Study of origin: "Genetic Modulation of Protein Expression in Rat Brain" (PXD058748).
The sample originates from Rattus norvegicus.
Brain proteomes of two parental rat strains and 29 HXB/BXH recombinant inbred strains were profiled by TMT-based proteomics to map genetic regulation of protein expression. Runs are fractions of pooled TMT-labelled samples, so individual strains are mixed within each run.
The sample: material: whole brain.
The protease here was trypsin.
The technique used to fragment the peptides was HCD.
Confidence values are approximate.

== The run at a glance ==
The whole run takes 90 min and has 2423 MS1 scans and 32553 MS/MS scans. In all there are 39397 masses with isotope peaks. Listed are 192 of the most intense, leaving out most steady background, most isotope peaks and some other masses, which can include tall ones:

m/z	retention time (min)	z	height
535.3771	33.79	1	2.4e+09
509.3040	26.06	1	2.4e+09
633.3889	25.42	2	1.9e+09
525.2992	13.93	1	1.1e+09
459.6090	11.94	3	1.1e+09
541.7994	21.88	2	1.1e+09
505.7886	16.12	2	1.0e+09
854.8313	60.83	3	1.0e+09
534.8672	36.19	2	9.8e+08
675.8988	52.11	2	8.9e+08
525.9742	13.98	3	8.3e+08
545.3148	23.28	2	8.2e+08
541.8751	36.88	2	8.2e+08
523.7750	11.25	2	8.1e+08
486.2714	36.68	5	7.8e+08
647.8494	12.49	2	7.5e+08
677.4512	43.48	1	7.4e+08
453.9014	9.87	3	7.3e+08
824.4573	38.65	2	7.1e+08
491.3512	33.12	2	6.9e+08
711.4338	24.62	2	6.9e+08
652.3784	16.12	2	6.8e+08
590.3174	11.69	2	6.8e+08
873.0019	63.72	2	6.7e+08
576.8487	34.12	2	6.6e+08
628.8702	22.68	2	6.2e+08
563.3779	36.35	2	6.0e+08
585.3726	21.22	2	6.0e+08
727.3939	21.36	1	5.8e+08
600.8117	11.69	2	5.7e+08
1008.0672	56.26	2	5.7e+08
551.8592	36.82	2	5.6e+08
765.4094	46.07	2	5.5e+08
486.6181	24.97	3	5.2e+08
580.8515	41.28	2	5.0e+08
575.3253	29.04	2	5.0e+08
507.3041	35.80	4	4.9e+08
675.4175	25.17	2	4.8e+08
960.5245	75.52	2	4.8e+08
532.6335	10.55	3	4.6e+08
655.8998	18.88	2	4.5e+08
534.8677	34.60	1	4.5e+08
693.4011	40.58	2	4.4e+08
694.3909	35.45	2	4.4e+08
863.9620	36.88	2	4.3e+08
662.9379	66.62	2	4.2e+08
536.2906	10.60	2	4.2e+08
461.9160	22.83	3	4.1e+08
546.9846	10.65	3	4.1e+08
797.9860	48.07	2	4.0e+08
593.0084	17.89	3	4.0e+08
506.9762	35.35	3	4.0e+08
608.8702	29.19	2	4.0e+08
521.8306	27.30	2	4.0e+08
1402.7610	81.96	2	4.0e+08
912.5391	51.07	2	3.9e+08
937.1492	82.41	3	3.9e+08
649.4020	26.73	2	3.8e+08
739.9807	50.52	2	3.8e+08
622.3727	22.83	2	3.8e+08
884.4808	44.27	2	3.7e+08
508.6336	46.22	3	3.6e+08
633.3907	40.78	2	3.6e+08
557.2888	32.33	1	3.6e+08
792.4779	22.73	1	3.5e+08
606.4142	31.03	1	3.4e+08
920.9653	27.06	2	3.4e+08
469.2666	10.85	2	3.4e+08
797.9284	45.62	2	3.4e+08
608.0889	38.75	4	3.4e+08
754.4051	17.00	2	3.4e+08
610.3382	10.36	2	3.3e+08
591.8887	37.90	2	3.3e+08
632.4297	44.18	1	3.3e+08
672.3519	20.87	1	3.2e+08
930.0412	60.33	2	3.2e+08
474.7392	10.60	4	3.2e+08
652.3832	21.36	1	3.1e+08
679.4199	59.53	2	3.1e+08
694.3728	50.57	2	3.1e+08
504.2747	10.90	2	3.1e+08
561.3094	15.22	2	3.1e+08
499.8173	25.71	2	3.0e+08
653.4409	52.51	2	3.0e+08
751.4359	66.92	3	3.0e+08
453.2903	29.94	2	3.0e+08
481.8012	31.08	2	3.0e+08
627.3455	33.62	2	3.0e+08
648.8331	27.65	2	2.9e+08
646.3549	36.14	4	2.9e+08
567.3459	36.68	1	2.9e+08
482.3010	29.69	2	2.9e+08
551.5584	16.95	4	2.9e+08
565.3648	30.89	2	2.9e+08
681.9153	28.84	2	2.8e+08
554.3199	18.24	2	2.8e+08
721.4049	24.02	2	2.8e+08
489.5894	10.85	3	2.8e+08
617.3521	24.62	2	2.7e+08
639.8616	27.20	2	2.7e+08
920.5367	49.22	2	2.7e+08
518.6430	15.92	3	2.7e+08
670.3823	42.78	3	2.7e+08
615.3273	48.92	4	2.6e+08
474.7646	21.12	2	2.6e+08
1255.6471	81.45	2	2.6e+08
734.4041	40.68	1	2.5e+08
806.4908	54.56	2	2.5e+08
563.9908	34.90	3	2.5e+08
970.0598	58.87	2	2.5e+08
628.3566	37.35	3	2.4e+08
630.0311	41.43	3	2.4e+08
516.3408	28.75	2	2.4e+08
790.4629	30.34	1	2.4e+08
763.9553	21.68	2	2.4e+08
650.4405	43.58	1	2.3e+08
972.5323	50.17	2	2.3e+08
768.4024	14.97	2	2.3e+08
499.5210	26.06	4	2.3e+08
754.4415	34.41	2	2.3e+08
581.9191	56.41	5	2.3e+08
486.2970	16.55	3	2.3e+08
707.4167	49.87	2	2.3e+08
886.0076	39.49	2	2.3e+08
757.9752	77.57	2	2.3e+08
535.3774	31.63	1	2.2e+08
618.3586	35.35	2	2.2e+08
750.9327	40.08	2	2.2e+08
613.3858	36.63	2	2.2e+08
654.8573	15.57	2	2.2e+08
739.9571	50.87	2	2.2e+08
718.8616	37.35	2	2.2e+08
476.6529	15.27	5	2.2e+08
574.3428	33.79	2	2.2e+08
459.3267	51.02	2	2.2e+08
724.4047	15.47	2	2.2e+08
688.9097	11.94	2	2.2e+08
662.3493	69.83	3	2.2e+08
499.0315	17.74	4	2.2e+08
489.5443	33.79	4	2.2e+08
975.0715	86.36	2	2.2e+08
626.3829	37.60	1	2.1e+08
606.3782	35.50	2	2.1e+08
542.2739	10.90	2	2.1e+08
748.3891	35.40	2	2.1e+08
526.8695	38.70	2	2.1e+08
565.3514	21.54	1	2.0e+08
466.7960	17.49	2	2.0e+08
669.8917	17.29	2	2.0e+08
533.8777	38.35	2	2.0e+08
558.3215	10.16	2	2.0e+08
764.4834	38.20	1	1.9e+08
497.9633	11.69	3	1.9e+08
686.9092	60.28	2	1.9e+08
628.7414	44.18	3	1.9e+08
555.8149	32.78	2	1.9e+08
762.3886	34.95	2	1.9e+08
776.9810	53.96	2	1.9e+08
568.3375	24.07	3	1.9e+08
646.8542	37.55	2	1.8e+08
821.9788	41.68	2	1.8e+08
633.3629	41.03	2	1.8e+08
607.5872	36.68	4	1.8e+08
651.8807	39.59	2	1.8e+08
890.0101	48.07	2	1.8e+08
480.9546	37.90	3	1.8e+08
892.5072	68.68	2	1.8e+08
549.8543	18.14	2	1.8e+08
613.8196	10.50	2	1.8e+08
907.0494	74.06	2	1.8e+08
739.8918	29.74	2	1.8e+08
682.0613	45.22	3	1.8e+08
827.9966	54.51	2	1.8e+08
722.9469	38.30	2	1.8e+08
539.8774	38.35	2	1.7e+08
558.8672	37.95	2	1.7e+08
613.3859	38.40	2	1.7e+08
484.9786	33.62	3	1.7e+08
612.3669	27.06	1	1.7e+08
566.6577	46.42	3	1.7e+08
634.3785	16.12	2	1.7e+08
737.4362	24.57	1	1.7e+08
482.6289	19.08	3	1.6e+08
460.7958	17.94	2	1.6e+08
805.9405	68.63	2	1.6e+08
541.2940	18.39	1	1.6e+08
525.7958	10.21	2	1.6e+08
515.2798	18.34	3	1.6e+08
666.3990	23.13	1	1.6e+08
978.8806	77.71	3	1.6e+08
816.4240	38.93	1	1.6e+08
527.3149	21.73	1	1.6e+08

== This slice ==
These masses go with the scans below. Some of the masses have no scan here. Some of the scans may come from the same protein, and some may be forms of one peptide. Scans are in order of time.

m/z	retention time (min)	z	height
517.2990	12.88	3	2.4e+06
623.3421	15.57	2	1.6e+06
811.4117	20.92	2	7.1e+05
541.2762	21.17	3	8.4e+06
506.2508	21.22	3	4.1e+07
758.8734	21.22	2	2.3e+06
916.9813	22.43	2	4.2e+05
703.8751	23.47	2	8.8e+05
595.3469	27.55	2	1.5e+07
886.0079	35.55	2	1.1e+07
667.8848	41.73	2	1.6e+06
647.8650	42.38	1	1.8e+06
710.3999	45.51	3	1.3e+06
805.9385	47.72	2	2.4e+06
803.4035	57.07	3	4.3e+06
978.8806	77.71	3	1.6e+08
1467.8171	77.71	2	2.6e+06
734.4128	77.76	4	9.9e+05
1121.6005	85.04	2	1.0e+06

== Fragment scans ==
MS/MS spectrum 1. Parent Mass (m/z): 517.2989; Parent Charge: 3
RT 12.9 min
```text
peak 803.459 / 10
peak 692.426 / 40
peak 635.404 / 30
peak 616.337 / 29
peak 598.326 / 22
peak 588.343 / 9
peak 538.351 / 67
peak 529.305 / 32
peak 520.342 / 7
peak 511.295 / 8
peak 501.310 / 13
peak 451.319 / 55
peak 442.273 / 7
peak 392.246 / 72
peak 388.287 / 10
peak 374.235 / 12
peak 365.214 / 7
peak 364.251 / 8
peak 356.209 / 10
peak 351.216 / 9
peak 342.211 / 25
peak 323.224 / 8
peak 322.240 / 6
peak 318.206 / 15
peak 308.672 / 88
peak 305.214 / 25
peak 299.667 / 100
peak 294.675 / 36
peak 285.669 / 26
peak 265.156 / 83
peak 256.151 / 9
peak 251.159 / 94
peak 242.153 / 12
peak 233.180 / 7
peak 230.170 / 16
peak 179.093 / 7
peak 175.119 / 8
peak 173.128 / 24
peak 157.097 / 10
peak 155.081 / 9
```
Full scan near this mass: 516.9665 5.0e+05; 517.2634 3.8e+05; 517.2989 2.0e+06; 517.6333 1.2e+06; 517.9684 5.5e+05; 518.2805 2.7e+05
Fragment annotation:
451.319 y1 +K[+304.2071]
538.351 y2 +S
635.404 y3 +P
318.206 y3(2+)
692.426 y4 +G
511.295 y7(2+) +SLE
392.246 b1 +[+304.2071]-S
529.305 b2 +H
265.156 b2(2+)
616.337 b3 +S
308.672 b3(2+)
365.214 b4(2+) +L
520.342 y2-H2O
803.459 y5-H2O
256.151 b2-H2O(2+)
598.326 b3-H2O
299.667 b3-H2O(2+)
356.209 b4-H2O(2+)
364.251 a1
501.310 a2
588.343 a3
155.081 internal GP
305.214 intact tag
Plausible peptides:
#1 [+304.2071]-SHSLEGPSK[+304.2071] [99%]
Source protein: DLG associated protein 1 (Dlgap1, A0A0G2K6T7)

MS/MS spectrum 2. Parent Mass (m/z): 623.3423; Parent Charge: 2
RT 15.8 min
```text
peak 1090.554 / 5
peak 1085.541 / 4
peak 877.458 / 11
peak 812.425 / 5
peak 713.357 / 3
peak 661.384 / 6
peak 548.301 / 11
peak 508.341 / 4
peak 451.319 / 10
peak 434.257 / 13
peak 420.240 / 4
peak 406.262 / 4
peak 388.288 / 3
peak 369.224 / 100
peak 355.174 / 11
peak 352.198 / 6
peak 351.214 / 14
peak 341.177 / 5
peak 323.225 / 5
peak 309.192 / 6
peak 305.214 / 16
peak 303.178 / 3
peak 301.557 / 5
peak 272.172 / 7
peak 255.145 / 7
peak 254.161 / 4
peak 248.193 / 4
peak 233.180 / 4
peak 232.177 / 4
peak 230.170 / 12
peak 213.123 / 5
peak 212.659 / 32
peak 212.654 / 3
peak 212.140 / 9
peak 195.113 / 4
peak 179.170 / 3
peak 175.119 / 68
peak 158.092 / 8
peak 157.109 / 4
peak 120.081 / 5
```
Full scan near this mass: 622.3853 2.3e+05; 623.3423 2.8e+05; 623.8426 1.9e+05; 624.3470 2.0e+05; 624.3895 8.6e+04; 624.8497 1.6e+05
Fragment annotation:
175.119 y1 +R
272.172 y2 +P
369.224 y3 +P
812.425 y7
434.257 b1 +[+304.2071]-E
548.301 b2 +N
661.384 b3 +I
877.458 b5 +TD
157.109 y1-H2O
158.092 y1-NH3
254.161 y2-H2O
255.145 y2-NH3
351.214 y3-H2O
352.198 y3-NH3
406.262 a1
195.113 internal PP
305.214 intact tag
Plausible peptides:
#1 [+304.2071]-ENITDPPR [90%]
Source protein: Glutamate receptor ionotropic, NMDA 1 (Grin1, P35439)

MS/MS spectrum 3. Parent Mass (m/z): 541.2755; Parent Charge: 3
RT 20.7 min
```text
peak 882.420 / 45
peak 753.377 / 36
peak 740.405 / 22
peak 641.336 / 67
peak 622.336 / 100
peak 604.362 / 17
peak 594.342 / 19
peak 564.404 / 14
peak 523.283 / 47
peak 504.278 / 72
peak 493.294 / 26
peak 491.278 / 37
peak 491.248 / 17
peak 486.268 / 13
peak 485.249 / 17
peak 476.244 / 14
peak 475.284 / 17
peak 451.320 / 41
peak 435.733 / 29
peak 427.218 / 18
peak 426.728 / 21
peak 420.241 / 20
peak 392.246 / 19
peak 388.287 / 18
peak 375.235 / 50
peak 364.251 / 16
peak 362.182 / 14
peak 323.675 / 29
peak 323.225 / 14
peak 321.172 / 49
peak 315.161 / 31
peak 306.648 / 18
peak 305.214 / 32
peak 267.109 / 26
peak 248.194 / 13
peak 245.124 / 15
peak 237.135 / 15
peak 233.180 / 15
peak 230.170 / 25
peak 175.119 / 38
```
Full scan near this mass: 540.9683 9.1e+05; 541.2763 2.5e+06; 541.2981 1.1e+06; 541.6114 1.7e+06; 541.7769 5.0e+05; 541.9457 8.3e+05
Fragment annotation:
175.119 y1 +R
375.235 y3 +LS
504.278 y4 +E
641.336 y5 +H
321.172 y5(2+)
740.405 y6 +V
392.246 b1 +[+304.2071]-S
493.294 b2 +T
622.336 b3 +E
753.377 b4 +M
882.420 b5 +E
245.124 y2-NH3
486.268 y4-H2O
475.284 b2-H2O
364.251 a1
594.342 a3
237.135 internal VH
267.109 internal HE
305.214 intact tag
Plausible peptides:
#1 [+304.2071]-STEMEVHELSR [99%]
Source protein: Phosphatase and actin regulator 1 (Phactr1, P62024)

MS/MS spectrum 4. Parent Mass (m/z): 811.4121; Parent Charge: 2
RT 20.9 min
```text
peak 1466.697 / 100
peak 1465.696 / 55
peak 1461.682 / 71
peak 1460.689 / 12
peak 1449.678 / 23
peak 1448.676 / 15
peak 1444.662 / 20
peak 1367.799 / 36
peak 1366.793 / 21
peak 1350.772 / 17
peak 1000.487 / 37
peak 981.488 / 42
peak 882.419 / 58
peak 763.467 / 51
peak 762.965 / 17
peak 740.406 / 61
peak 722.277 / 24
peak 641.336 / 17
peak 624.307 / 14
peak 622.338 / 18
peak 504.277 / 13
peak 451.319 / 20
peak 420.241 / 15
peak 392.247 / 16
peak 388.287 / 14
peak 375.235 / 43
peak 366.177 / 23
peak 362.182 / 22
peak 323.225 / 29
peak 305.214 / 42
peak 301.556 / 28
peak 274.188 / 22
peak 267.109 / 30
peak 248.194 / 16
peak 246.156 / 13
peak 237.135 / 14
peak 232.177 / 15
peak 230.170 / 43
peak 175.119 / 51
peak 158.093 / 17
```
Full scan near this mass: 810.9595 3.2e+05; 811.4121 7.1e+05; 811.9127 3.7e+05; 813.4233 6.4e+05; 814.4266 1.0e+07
The same neutral mass as scan 3, at another charge and at about the same time. Recurring here: scan 3's b1, b3, b5, y1, y3, y4, y5 and y6.
Fragment annotation:
175.119 y1 +R
375.235 y3 +LS
504.277 y4 +E
641.336 y5 +H
740.406 y6 +V
1000.487 y8 +ME
392.247 b1 +[+304.2071]-S
622.338 b3 +TE
882.419 b5 +ME
981.488 b6 +V
158.093 y1-NH3
366.177 internal EVH
305.214 intact tag
Plausible peptides:
#1 [+304.2071]-STEMEVHELSR [99%]
Source protein: Phosphatase and actin regulator 1 (Phactr1, P62024)

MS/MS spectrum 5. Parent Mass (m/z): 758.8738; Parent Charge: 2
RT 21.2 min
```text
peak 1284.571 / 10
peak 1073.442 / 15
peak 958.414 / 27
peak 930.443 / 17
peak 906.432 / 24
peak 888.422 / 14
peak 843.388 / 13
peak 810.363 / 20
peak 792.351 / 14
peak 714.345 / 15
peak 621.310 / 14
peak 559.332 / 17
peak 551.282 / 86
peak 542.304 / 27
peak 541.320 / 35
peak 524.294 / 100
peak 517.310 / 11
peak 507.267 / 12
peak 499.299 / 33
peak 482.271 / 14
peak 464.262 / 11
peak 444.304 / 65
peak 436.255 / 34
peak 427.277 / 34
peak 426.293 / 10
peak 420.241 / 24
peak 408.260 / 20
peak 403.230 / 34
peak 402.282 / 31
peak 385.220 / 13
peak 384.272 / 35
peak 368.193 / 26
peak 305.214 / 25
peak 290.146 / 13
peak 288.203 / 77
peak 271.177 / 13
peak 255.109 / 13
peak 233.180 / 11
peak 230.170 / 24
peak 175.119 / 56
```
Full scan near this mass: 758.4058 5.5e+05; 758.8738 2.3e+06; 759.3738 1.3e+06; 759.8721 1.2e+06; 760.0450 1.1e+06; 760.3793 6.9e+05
Fragment annotation:
175.119 y1 +R
288.203 y2 +L
444.304 y3 +R
559.332 y4 +D
436.255 b1 +[+304.2071]-M
551.282 b2 +D
714.345 b3 +Y
843.388 b4 +E
958.414 b5 +D
1073.442 b6 +D
271.177 y2-NH3
426.293 y3-H2O
427.277 y3-NH3
541.320 y4-H2O
542.304 y4-NH3
408.260 a1
385.220 internal DRL
305.214 intact tag
Plausible peptides:
#1 [+304.2071]-MDYEDDRLR [99%]
Source protein: Matrin-3 (Matr3, P43244)

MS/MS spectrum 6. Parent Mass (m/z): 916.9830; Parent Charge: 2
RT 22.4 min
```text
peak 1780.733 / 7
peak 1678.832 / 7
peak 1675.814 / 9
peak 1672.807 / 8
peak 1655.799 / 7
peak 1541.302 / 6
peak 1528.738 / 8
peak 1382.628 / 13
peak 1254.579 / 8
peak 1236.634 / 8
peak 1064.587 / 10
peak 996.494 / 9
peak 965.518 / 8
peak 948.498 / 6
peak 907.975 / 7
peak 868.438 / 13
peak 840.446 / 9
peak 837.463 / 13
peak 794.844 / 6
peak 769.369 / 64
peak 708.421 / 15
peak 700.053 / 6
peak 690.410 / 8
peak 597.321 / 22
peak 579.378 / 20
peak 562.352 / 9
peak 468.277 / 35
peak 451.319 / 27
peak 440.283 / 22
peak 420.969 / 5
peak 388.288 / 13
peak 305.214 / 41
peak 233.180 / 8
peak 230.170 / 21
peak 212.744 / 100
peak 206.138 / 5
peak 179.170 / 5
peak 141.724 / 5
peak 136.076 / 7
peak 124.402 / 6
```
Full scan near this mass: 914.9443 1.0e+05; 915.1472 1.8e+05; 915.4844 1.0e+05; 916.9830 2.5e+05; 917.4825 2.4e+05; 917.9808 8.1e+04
Fragment annotation:
451.319 y1 +K[+304.2071]
579.378 y2 +Q
708.421 y3 +E
837.463 y4 +E
965.518 y5 +Q
1064.587 y6 +V
1236.634 y8 +GD
468.277 b1 +[+304.2071]-Y
597.321 b2 +E
769.369 b4 +GD
868.438 b5 +V
996.494 b6 +Q
1254.579 b8 +EE
1382.628 b9 +Q
562.352 y2-NH3
690.410 y3-H2O
948.498 y5-NH3
440.283 a1
840.446 a5
907.975 parent-H2O(2+)
136.076 Imm-Y
305.214 intact tag
Plausible peptides:
#1 [+304.2071]-YEGDVQEEQK[+304.2071] [99%]
Source protein: Zinc finger protein 280D (Zfp280d, A0ABK0LVH6)

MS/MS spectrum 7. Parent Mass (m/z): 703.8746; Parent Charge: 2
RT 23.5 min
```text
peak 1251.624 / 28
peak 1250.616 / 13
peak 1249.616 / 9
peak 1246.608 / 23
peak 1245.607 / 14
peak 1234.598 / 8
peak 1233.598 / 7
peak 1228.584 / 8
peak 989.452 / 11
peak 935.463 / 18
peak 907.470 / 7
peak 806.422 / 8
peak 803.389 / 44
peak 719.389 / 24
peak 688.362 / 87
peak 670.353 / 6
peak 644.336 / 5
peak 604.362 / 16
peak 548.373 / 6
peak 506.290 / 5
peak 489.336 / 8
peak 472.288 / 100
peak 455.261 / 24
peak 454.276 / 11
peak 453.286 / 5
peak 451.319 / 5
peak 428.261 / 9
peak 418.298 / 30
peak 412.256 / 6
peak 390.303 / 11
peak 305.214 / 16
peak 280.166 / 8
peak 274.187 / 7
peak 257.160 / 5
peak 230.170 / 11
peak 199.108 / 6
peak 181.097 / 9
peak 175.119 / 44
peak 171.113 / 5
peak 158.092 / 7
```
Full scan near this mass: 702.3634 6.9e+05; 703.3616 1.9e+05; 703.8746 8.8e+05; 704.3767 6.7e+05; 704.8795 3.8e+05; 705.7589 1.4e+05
Fragment annotation:
175.119 y1 +R
274.187 y2 +V
472.288 y4 +PT
688.362 y6 +SE
803.389 y7 +D
989.452 y9 +AD
418.298 b1 +[+304.2071]-L
489.336 b2 +A
604.362 b3 +D
719.389 b4 +D
806.422 b5 +S
935.463 b6 +E
158.092 y1-NH3
257.160 y2-NH3
454.276 y4-H2O
455.261 y4-NH3
670.353 y6-H2O
390.303 a1
907.470 a6
171.113 internal PT-CO
181.097 internal PT-H2O
199.108 internal PT
305.214 intact tag
Plausible peptides:
#1 [+304.2071]-LADDSEPTVR [99%]
Source protein: Serine/threonine-protein phosphatase 4 regulatory subunit 1 (Ppp4r1, Q8VI02)

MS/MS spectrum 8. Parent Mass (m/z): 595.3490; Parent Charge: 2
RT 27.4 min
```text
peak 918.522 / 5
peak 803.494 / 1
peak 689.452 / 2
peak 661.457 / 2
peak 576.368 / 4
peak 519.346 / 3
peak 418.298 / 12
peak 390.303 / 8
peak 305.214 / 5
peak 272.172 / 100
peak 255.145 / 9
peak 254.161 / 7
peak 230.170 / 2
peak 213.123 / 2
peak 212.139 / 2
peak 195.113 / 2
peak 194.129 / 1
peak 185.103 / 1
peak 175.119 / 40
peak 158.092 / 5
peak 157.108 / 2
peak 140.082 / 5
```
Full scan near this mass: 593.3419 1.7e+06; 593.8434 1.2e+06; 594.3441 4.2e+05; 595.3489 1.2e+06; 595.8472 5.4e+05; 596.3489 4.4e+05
Fragment annotation:
175.119 y1 +R
272.172 y2 +P
418.298 b1 +[+304.2071]-I
519.346 b2 +T
576.368 b3 +G
689.452 b4 +I
803.494 b5 +N
918.522 b6 +D
157.108 y1-H2O
158.092 y1-NH3
254.161 y2-H2O
255.145 y2-NH3
390.303 a1
661.457 a4
305.214 intact tag
Plausible peptides:
#1 [+304.2071]-ITGINDPR [90%]
Source protein: Glutamate receptor ionotropic, NMDA 1 (Grin1, P35439)

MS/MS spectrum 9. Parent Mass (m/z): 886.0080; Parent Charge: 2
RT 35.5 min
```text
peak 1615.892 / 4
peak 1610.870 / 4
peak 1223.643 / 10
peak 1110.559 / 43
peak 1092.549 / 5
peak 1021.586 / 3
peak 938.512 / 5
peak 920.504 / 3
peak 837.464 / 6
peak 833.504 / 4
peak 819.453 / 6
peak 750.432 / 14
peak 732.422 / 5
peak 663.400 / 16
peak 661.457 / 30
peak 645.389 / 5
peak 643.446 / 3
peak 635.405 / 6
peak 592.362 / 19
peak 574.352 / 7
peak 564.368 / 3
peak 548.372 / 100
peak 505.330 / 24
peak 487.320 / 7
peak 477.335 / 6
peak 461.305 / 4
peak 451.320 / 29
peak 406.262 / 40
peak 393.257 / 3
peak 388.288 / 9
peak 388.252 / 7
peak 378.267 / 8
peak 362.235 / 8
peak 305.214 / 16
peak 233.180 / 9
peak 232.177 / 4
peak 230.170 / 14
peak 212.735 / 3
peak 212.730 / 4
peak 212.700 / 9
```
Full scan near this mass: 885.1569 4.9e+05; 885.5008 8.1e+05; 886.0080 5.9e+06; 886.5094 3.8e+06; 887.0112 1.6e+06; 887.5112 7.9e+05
Fragment annotation:
451.320 y1 +K[+304.2071]
548.372 y2 +P
661.457 y3 +L
833.504 y5 +GD
1021.586 y7 +ST
406.262 b1 +[+304.2071]-T
505.330 b2 +V
592.362 b3 +S
663.400 b4 +A
750.432 b5 +S
837.464 b6 +S
938.512 b7 +T
1110.559 b9 +GD
1223.643 b10 +L
643.446 y3-H2O
487.320 b2-H2O
574.352 b3-H2O
645.389 b4-H2O
732.422 b5-H2O
819.453 b6-H2O
920.504 b7-H2O
1092.549 b9-H2O
378.267 a1
477.335 a2
564.368 a3
635.405 a4
305.214 intact tag
Plausible peptides:
#1 [+304.2071]-TVSASSTGDLPK[+304.2071] [99%]
Source protein: non-specific serine/threonine protein kinase (Srpk2, A0A8I6GM61)

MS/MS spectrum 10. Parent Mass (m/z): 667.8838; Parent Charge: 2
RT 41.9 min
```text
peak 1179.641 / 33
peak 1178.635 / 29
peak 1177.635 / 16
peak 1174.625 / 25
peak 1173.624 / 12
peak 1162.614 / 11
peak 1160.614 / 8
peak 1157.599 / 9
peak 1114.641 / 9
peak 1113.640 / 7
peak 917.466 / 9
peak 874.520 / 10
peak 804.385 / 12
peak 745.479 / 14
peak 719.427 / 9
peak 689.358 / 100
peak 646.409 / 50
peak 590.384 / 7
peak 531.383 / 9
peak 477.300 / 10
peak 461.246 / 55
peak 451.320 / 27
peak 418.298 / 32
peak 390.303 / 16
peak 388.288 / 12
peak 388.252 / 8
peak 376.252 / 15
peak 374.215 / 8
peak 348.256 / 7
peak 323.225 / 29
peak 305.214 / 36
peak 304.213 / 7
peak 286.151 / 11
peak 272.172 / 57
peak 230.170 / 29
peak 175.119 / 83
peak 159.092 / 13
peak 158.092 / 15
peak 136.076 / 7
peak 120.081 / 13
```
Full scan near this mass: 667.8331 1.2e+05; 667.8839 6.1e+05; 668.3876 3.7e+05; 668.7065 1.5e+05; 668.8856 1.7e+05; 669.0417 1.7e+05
Fragment annotation:
175.119 y1 +R
374.215 y3 +AQ
461.246 y4 +S
689.358 y6 +VE
804.385 y7 +D
917.466 y8 +L
418.298 b1 +[+304.2071]-L
531.383 b2 +L
646.409 b3 +D
745.479 b4 +V
874.520 b5 +E
158.092 y1-NH3
286.151 y2-NH3
390.303 a1
305.214 intact tag
Plausible peptides:
#1 [+304.2071]-LLDVESAQR [99%]
Source protein: Phosphatase and actin regulator 1 (Phactr1, P62024)

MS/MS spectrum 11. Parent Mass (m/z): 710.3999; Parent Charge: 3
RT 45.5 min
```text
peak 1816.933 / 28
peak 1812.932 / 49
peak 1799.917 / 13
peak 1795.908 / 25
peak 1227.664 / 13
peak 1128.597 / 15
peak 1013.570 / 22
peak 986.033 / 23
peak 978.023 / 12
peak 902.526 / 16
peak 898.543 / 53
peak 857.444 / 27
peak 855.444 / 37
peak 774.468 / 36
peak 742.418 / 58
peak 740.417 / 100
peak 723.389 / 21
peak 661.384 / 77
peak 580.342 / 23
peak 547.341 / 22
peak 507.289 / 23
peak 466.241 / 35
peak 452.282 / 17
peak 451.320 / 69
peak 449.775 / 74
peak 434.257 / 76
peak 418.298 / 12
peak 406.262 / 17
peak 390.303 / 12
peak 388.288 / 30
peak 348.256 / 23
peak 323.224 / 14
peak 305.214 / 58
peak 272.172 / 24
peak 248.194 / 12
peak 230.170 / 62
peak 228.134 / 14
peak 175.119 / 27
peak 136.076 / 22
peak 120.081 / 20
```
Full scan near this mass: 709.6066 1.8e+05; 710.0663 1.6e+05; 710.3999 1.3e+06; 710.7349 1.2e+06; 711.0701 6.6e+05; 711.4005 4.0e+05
Fragment annotation:
451.320 y1 +K[+304.2071]
898.543 y5
449.775 y5(2+)
1013.570 y6 +D
507.289 y6(2+)
1128.597 y7 +D
1227.664 y8 +V
434.257 b1 +[+304.2071]-E
547.341 b2 +L
661.384 b3 +N
774.468 b4 +I
902.526 b5 +Q
406.262 a1
228.134 internal LN
136.076 Imm-Y
305.214 intact tag
Plausible peptides:
#1 [+304.2071]-ELNIQVDDGYARK[+304.2071] [99%]
Source protein: 1-phosphatidylinositol 4,5-bisphosphate phosphodiesterase delta-1 (Plcd1, P10688)

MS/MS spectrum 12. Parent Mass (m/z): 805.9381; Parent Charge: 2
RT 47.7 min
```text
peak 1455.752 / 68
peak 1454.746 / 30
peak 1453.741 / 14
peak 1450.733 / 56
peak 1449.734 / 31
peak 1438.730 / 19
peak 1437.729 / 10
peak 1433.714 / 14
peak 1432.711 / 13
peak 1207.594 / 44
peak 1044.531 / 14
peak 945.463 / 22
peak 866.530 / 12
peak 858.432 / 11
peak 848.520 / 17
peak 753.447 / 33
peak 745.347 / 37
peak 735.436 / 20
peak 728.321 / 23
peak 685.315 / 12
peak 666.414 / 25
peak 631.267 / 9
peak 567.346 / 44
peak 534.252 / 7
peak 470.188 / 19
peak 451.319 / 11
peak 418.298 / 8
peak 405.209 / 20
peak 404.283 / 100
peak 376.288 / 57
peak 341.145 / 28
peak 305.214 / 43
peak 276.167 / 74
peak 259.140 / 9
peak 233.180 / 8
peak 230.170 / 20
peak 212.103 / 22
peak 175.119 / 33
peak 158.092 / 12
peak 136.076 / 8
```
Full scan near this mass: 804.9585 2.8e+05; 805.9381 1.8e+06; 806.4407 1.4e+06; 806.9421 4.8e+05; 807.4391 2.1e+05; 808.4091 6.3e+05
Fragment annotation:
175.119 y1 +R
276.167 y2 +T
405.209 y3 +E
534.252 y4 +E
745.347 y6 +PN
858.432 y7 +L
945.463 y8 +S
1044.531 y9 +V
1207.594 y10 +Y
404.283 b1 +[+304.2071]-V
567.346 b2 +Y
666.414 b3 +V
753.447 b4 +S
866.530 b5 +L
158.092 y1-NH3
259.140 y2-NH3
631.267 y5-NH3
728.321 y6-NH3
735.436 b4-H2O
848.520 b5-H2O
376.288 a1
212.103 internal PN
341.145 internal PNE
470.188 internal PNEE
136.076 Imm-Y
305.214 intact tag
Plausible peptides:
#1 [+304.2071]-VYVSLPNEETR [99%]
Source protein: Spastin (Spast, B2RYN7)

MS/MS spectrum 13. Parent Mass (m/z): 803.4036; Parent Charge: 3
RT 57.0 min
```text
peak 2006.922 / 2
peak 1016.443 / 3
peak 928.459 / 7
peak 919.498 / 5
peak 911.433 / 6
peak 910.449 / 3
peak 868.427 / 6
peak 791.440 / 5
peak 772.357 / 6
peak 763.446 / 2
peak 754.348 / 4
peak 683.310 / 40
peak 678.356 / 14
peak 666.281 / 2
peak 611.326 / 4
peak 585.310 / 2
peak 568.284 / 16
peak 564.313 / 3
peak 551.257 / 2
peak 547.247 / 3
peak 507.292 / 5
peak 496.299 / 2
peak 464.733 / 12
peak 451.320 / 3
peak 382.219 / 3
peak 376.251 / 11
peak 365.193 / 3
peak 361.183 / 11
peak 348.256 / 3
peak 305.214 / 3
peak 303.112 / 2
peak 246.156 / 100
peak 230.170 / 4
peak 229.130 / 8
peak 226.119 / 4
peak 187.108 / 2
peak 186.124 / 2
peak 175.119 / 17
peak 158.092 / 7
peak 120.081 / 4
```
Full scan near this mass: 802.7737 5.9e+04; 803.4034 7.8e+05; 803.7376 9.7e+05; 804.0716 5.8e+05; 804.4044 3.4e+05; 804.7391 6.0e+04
Fragment annotation:
175.119 y1 +R
246.156 y2 +A
361.183 y3 +D
547.247 y5 +AD
928.459 y8 +PQR
464.733 y8(2+)
376.251 b1 +[+304.2071]-A
507.292 b2 +M
564.313 b3 +G
678.356 b4 +N
791.440 b5 +L
919.498 b6 +Q
158.092 y1-NH3
229.130 y2-NH3
910.449 y8-H2O
911.433 y8-NH3
348.256 a1
763.446 a5
226.119 internal PQ
303.112 internal MGN
382.219 internal PQR
568.284 internal PQRAD
683.310 internal PQRADD
120.081 Imm-F
305.214 intact tag
Plausible peptides:
#1 [+304.2071]-AMGNLQIDFADPQRADDAR [99%]
Source protein: Guanine nucleotide-binding protein G(i) subunit alpha-2 (Gnai2, P04897)

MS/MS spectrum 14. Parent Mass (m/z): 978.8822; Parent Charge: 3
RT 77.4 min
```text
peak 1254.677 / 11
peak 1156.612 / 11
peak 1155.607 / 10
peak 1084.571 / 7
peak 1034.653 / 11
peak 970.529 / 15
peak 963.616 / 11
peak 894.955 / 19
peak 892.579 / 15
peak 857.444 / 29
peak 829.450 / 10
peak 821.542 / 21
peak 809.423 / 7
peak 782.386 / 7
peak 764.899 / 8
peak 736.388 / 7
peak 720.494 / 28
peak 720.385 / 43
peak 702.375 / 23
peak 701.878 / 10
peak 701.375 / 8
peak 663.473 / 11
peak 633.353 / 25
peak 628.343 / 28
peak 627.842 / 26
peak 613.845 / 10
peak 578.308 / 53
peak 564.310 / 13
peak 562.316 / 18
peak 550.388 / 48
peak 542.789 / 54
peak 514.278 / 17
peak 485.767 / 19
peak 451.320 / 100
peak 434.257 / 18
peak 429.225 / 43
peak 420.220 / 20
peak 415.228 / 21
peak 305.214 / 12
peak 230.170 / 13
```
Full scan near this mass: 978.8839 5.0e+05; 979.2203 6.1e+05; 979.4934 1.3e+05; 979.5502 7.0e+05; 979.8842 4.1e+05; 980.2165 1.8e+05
Fragment annotation:
451.320 y1 +K[+304.2071]
550.388 y2 +V
663.473 y3 +L
720.494 y4 +G
821.542 y5 +T
892.579 y6 +A
963.616 y7 +A
1034.653 y8 +A
434.257 b1 +[+304.2071]-E
562.316 b2 +Q
633.353 b3 +A
720.385 b4 +S
857.444 b5 +H
429.225 b5(2+)
970.529 b6 +L
485.767 b6(2+)
514.278 b7(2+) +G
1084.571 b8 +G
542.789 b8(2+)
1155.607 b9 +A
578.308 b9(2+)
1254.677 b10 +V
627.842 b10(2+)
701.375 b11(2+) +F
702.375 b4-H2O
420.220 b5-H2O(2+)
829.450 a5
305.214 intact tag
628.343 b10(2+)+i
701.878 b11(2+)+i
1156.612 b9+i
Plausible peptides:
#1 [+304.2071]-EQASHLGGAVFSGAGNIAAATGLVK[+304.2071] [99%]
Source protein: Beta-synuclein (Sncb, Q63754)

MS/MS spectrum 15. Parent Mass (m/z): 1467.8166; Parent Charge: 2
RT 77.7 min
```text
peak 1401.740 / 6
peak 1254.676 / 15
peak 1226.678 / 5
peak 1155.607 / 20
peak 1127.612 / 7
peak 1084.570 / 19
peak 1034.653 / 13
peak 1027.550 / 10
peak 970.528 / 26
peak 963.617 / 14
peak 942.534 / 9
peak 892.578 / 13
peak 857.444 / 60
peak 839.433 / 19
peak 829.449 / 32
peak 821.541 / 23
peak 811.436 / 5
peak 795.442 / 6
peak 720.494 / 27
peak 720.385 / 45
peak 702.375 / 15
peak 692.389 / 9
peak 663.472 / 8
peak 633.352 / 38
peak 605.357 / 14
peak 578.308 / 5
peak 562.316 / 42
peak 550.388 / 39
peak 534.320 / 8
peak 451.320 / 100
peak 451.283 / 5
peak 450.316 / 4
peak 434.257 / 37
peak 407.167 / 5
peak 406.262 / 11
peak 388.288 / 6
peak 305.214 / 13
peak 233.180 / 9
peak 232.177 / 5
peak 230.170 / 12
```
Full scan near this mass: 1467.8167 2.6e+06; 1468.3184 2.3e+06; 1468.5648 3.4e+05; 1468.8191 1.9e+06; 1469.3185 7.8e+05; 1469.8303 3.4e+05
Same neutral mass as scan 14, in a different charge state and at about the same time. The peaks in common include scan 14's y1, y2, y3, y4, y5, y6, y7 and y8.
Fragment annotation:
451.320 y1 +K[+304.2071]
550.388 y2 +V
663.472 y3 +L
720.494 y4 +G
821.541 y5 +T
892.578 y6 +A
963.617 y7 +A
1034.653 y8 +A
434.257 b1 +[+304.2071]-E
562.316 b2 +Q
633.352 b3 +A
720.385 b4 +S
857.444 b5 +H
970.528 b6 +L
1027.550 b7 +G
1084.570 b8 +G
1155.607 b9 +A
1254.676 b10 +V
1401.740 b11 +F
702.375 b4-H2O
839.433 b5-H2O
406.262 a1
534.320 a2
605.357 a3
692.389 a4
829.449 a5
942.534 a6
1127.612 a9
1226.678 a10
305.214 intact tag
Plausible peptides:
#1 [+304.2071]-EQASHLGGAVFSGAGNIAAATGLVK[+304.2071] [99%]
Source protein: Beta-synuclein (Sncb, Q63754)

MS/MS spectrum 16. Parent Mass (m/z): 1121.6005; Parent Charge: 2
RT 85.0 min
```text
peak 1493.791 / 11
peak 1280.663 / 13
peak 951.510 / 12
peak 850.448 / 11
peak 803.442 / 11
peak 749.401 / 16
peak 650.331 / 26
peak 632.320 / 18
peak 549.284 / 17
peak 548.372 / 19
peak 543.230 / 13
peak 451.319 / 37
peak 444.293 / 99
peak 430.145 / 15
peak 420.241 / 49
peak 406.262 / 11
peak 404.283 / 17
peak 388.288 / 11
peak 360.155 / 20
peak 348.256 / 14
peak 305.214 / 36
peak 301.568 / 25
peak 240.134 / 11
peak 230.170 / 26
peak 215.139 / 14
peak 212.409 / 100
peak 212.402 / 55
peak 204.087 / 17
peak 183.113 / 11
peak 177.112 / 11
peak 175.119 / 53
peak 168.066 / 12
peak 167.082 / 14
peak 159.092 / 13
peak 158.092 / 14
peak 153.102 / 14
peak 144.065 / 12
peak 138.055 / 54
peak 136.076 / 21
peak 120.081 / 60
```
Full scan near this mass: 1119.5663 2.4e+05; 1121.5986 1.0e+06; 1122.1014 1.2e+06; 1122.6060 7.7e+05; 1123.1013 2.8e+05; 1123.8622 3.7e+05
Fragment annotation:
175.119 y1 +R
444.293 y4 +VAV
803.442 y7 +PFD
1493.791 y13
420.241 b1 +[+304.2071]-D
549.284 b2 +E
650.331 b3 +T
749.401 b4 +V
850.448 b5 +T
158.092 y1-NH3
632.320 b3-H2O
360.155 internal PFD
120.081 Imm-F
305.214 intact tag
Plausible peptides:
#1 [+304.2071]-DETVTIETVFPFDVAVR [99%]
Source protein: Trafficking protein particle complex subunit 11 (Trappc11, D3ZHI8)

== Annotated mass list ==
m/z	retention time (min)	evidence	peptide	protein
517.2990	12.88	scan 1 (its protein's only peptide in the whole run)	[+304.2071]-SHSLEGPSK[+304.2071]	Dlgap1 (rests on one peptide)
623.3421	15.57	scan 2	[+304.2071]-ENITDPPR	Grin1
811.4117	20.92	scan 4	[+304.2071]-STEMEVHELSR	Phactr1
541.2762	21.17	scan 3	[+304.2071]-STEMEVHELSR	Phactr1
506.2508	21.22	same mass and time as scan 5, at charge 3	[+304.2071]-MDYEDDRLR	Matr3
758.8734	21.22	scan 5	[+304.2071]-MDYEDDRLR	Matr3
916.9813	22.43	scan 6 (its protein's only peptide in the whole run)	[+304.2071]-YEGDVQEEQK[+304.2071]	Zfp280d (rests on one peptide)
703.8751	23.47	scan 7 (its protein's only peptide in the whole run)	[+304.2071]-LADDSEPTVR	Ppp4r1 (rests on one peptide)
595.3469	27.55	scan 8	[+304.2071]-ITGINDPR	Grin1
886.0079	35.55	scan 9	[+304.2071]-TVSASSTGDLPK[+304.2071]	Srpk2
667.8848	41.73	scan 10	[+304.2071]-LLDVESAQR	Phactr1
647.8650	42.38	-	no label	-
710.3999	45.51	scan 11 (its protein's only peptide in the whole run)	[+304.2071]-ELNIQVDDGYARK[+304.2071]	Plcd1 (rests on one peptide)
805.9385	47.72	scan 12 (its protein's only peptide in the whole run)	[+304.2071]-VYVSLPNEETR	Spast (rests on one peptide)
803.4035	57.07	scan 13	[+304.2071]-AMGNLQIDFADPQRADDAR	Gnai2
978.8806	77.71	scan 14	[+304.2071]-EQASHLGGAVFSGAGNIAAATGLVK[+304.2071]	Sncb
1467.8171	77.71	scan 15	[+304.2071]-EQASHLGGAVFSGAGNIAAATGLVK[+304.2071]	Sncb
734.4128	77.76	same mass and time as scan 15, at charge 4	[+304.2071]-EQASHLGGAVFSGAGNIAAATGLVK[+304.2071]	Sncb
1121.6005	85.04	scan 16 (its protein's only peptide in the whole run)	[+304.2071]-DETVTIETVFPFDVAVR	Trappc11 (rests on one peptide)

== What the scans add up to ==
- Scans 2 and 8: 2 peptides of Glutamate receptor ionotropic, NMDA 1 (Grin1, P35439). These scans cover residues 299-306 and 664-671 of its 938 residues.
- Scans 3, 4 and 10: 2 peptides of Phosphatase and actin regulator 1 (Phactr1, P62024). These scans cover residues 18-26 and 562-572 of its 580 residues.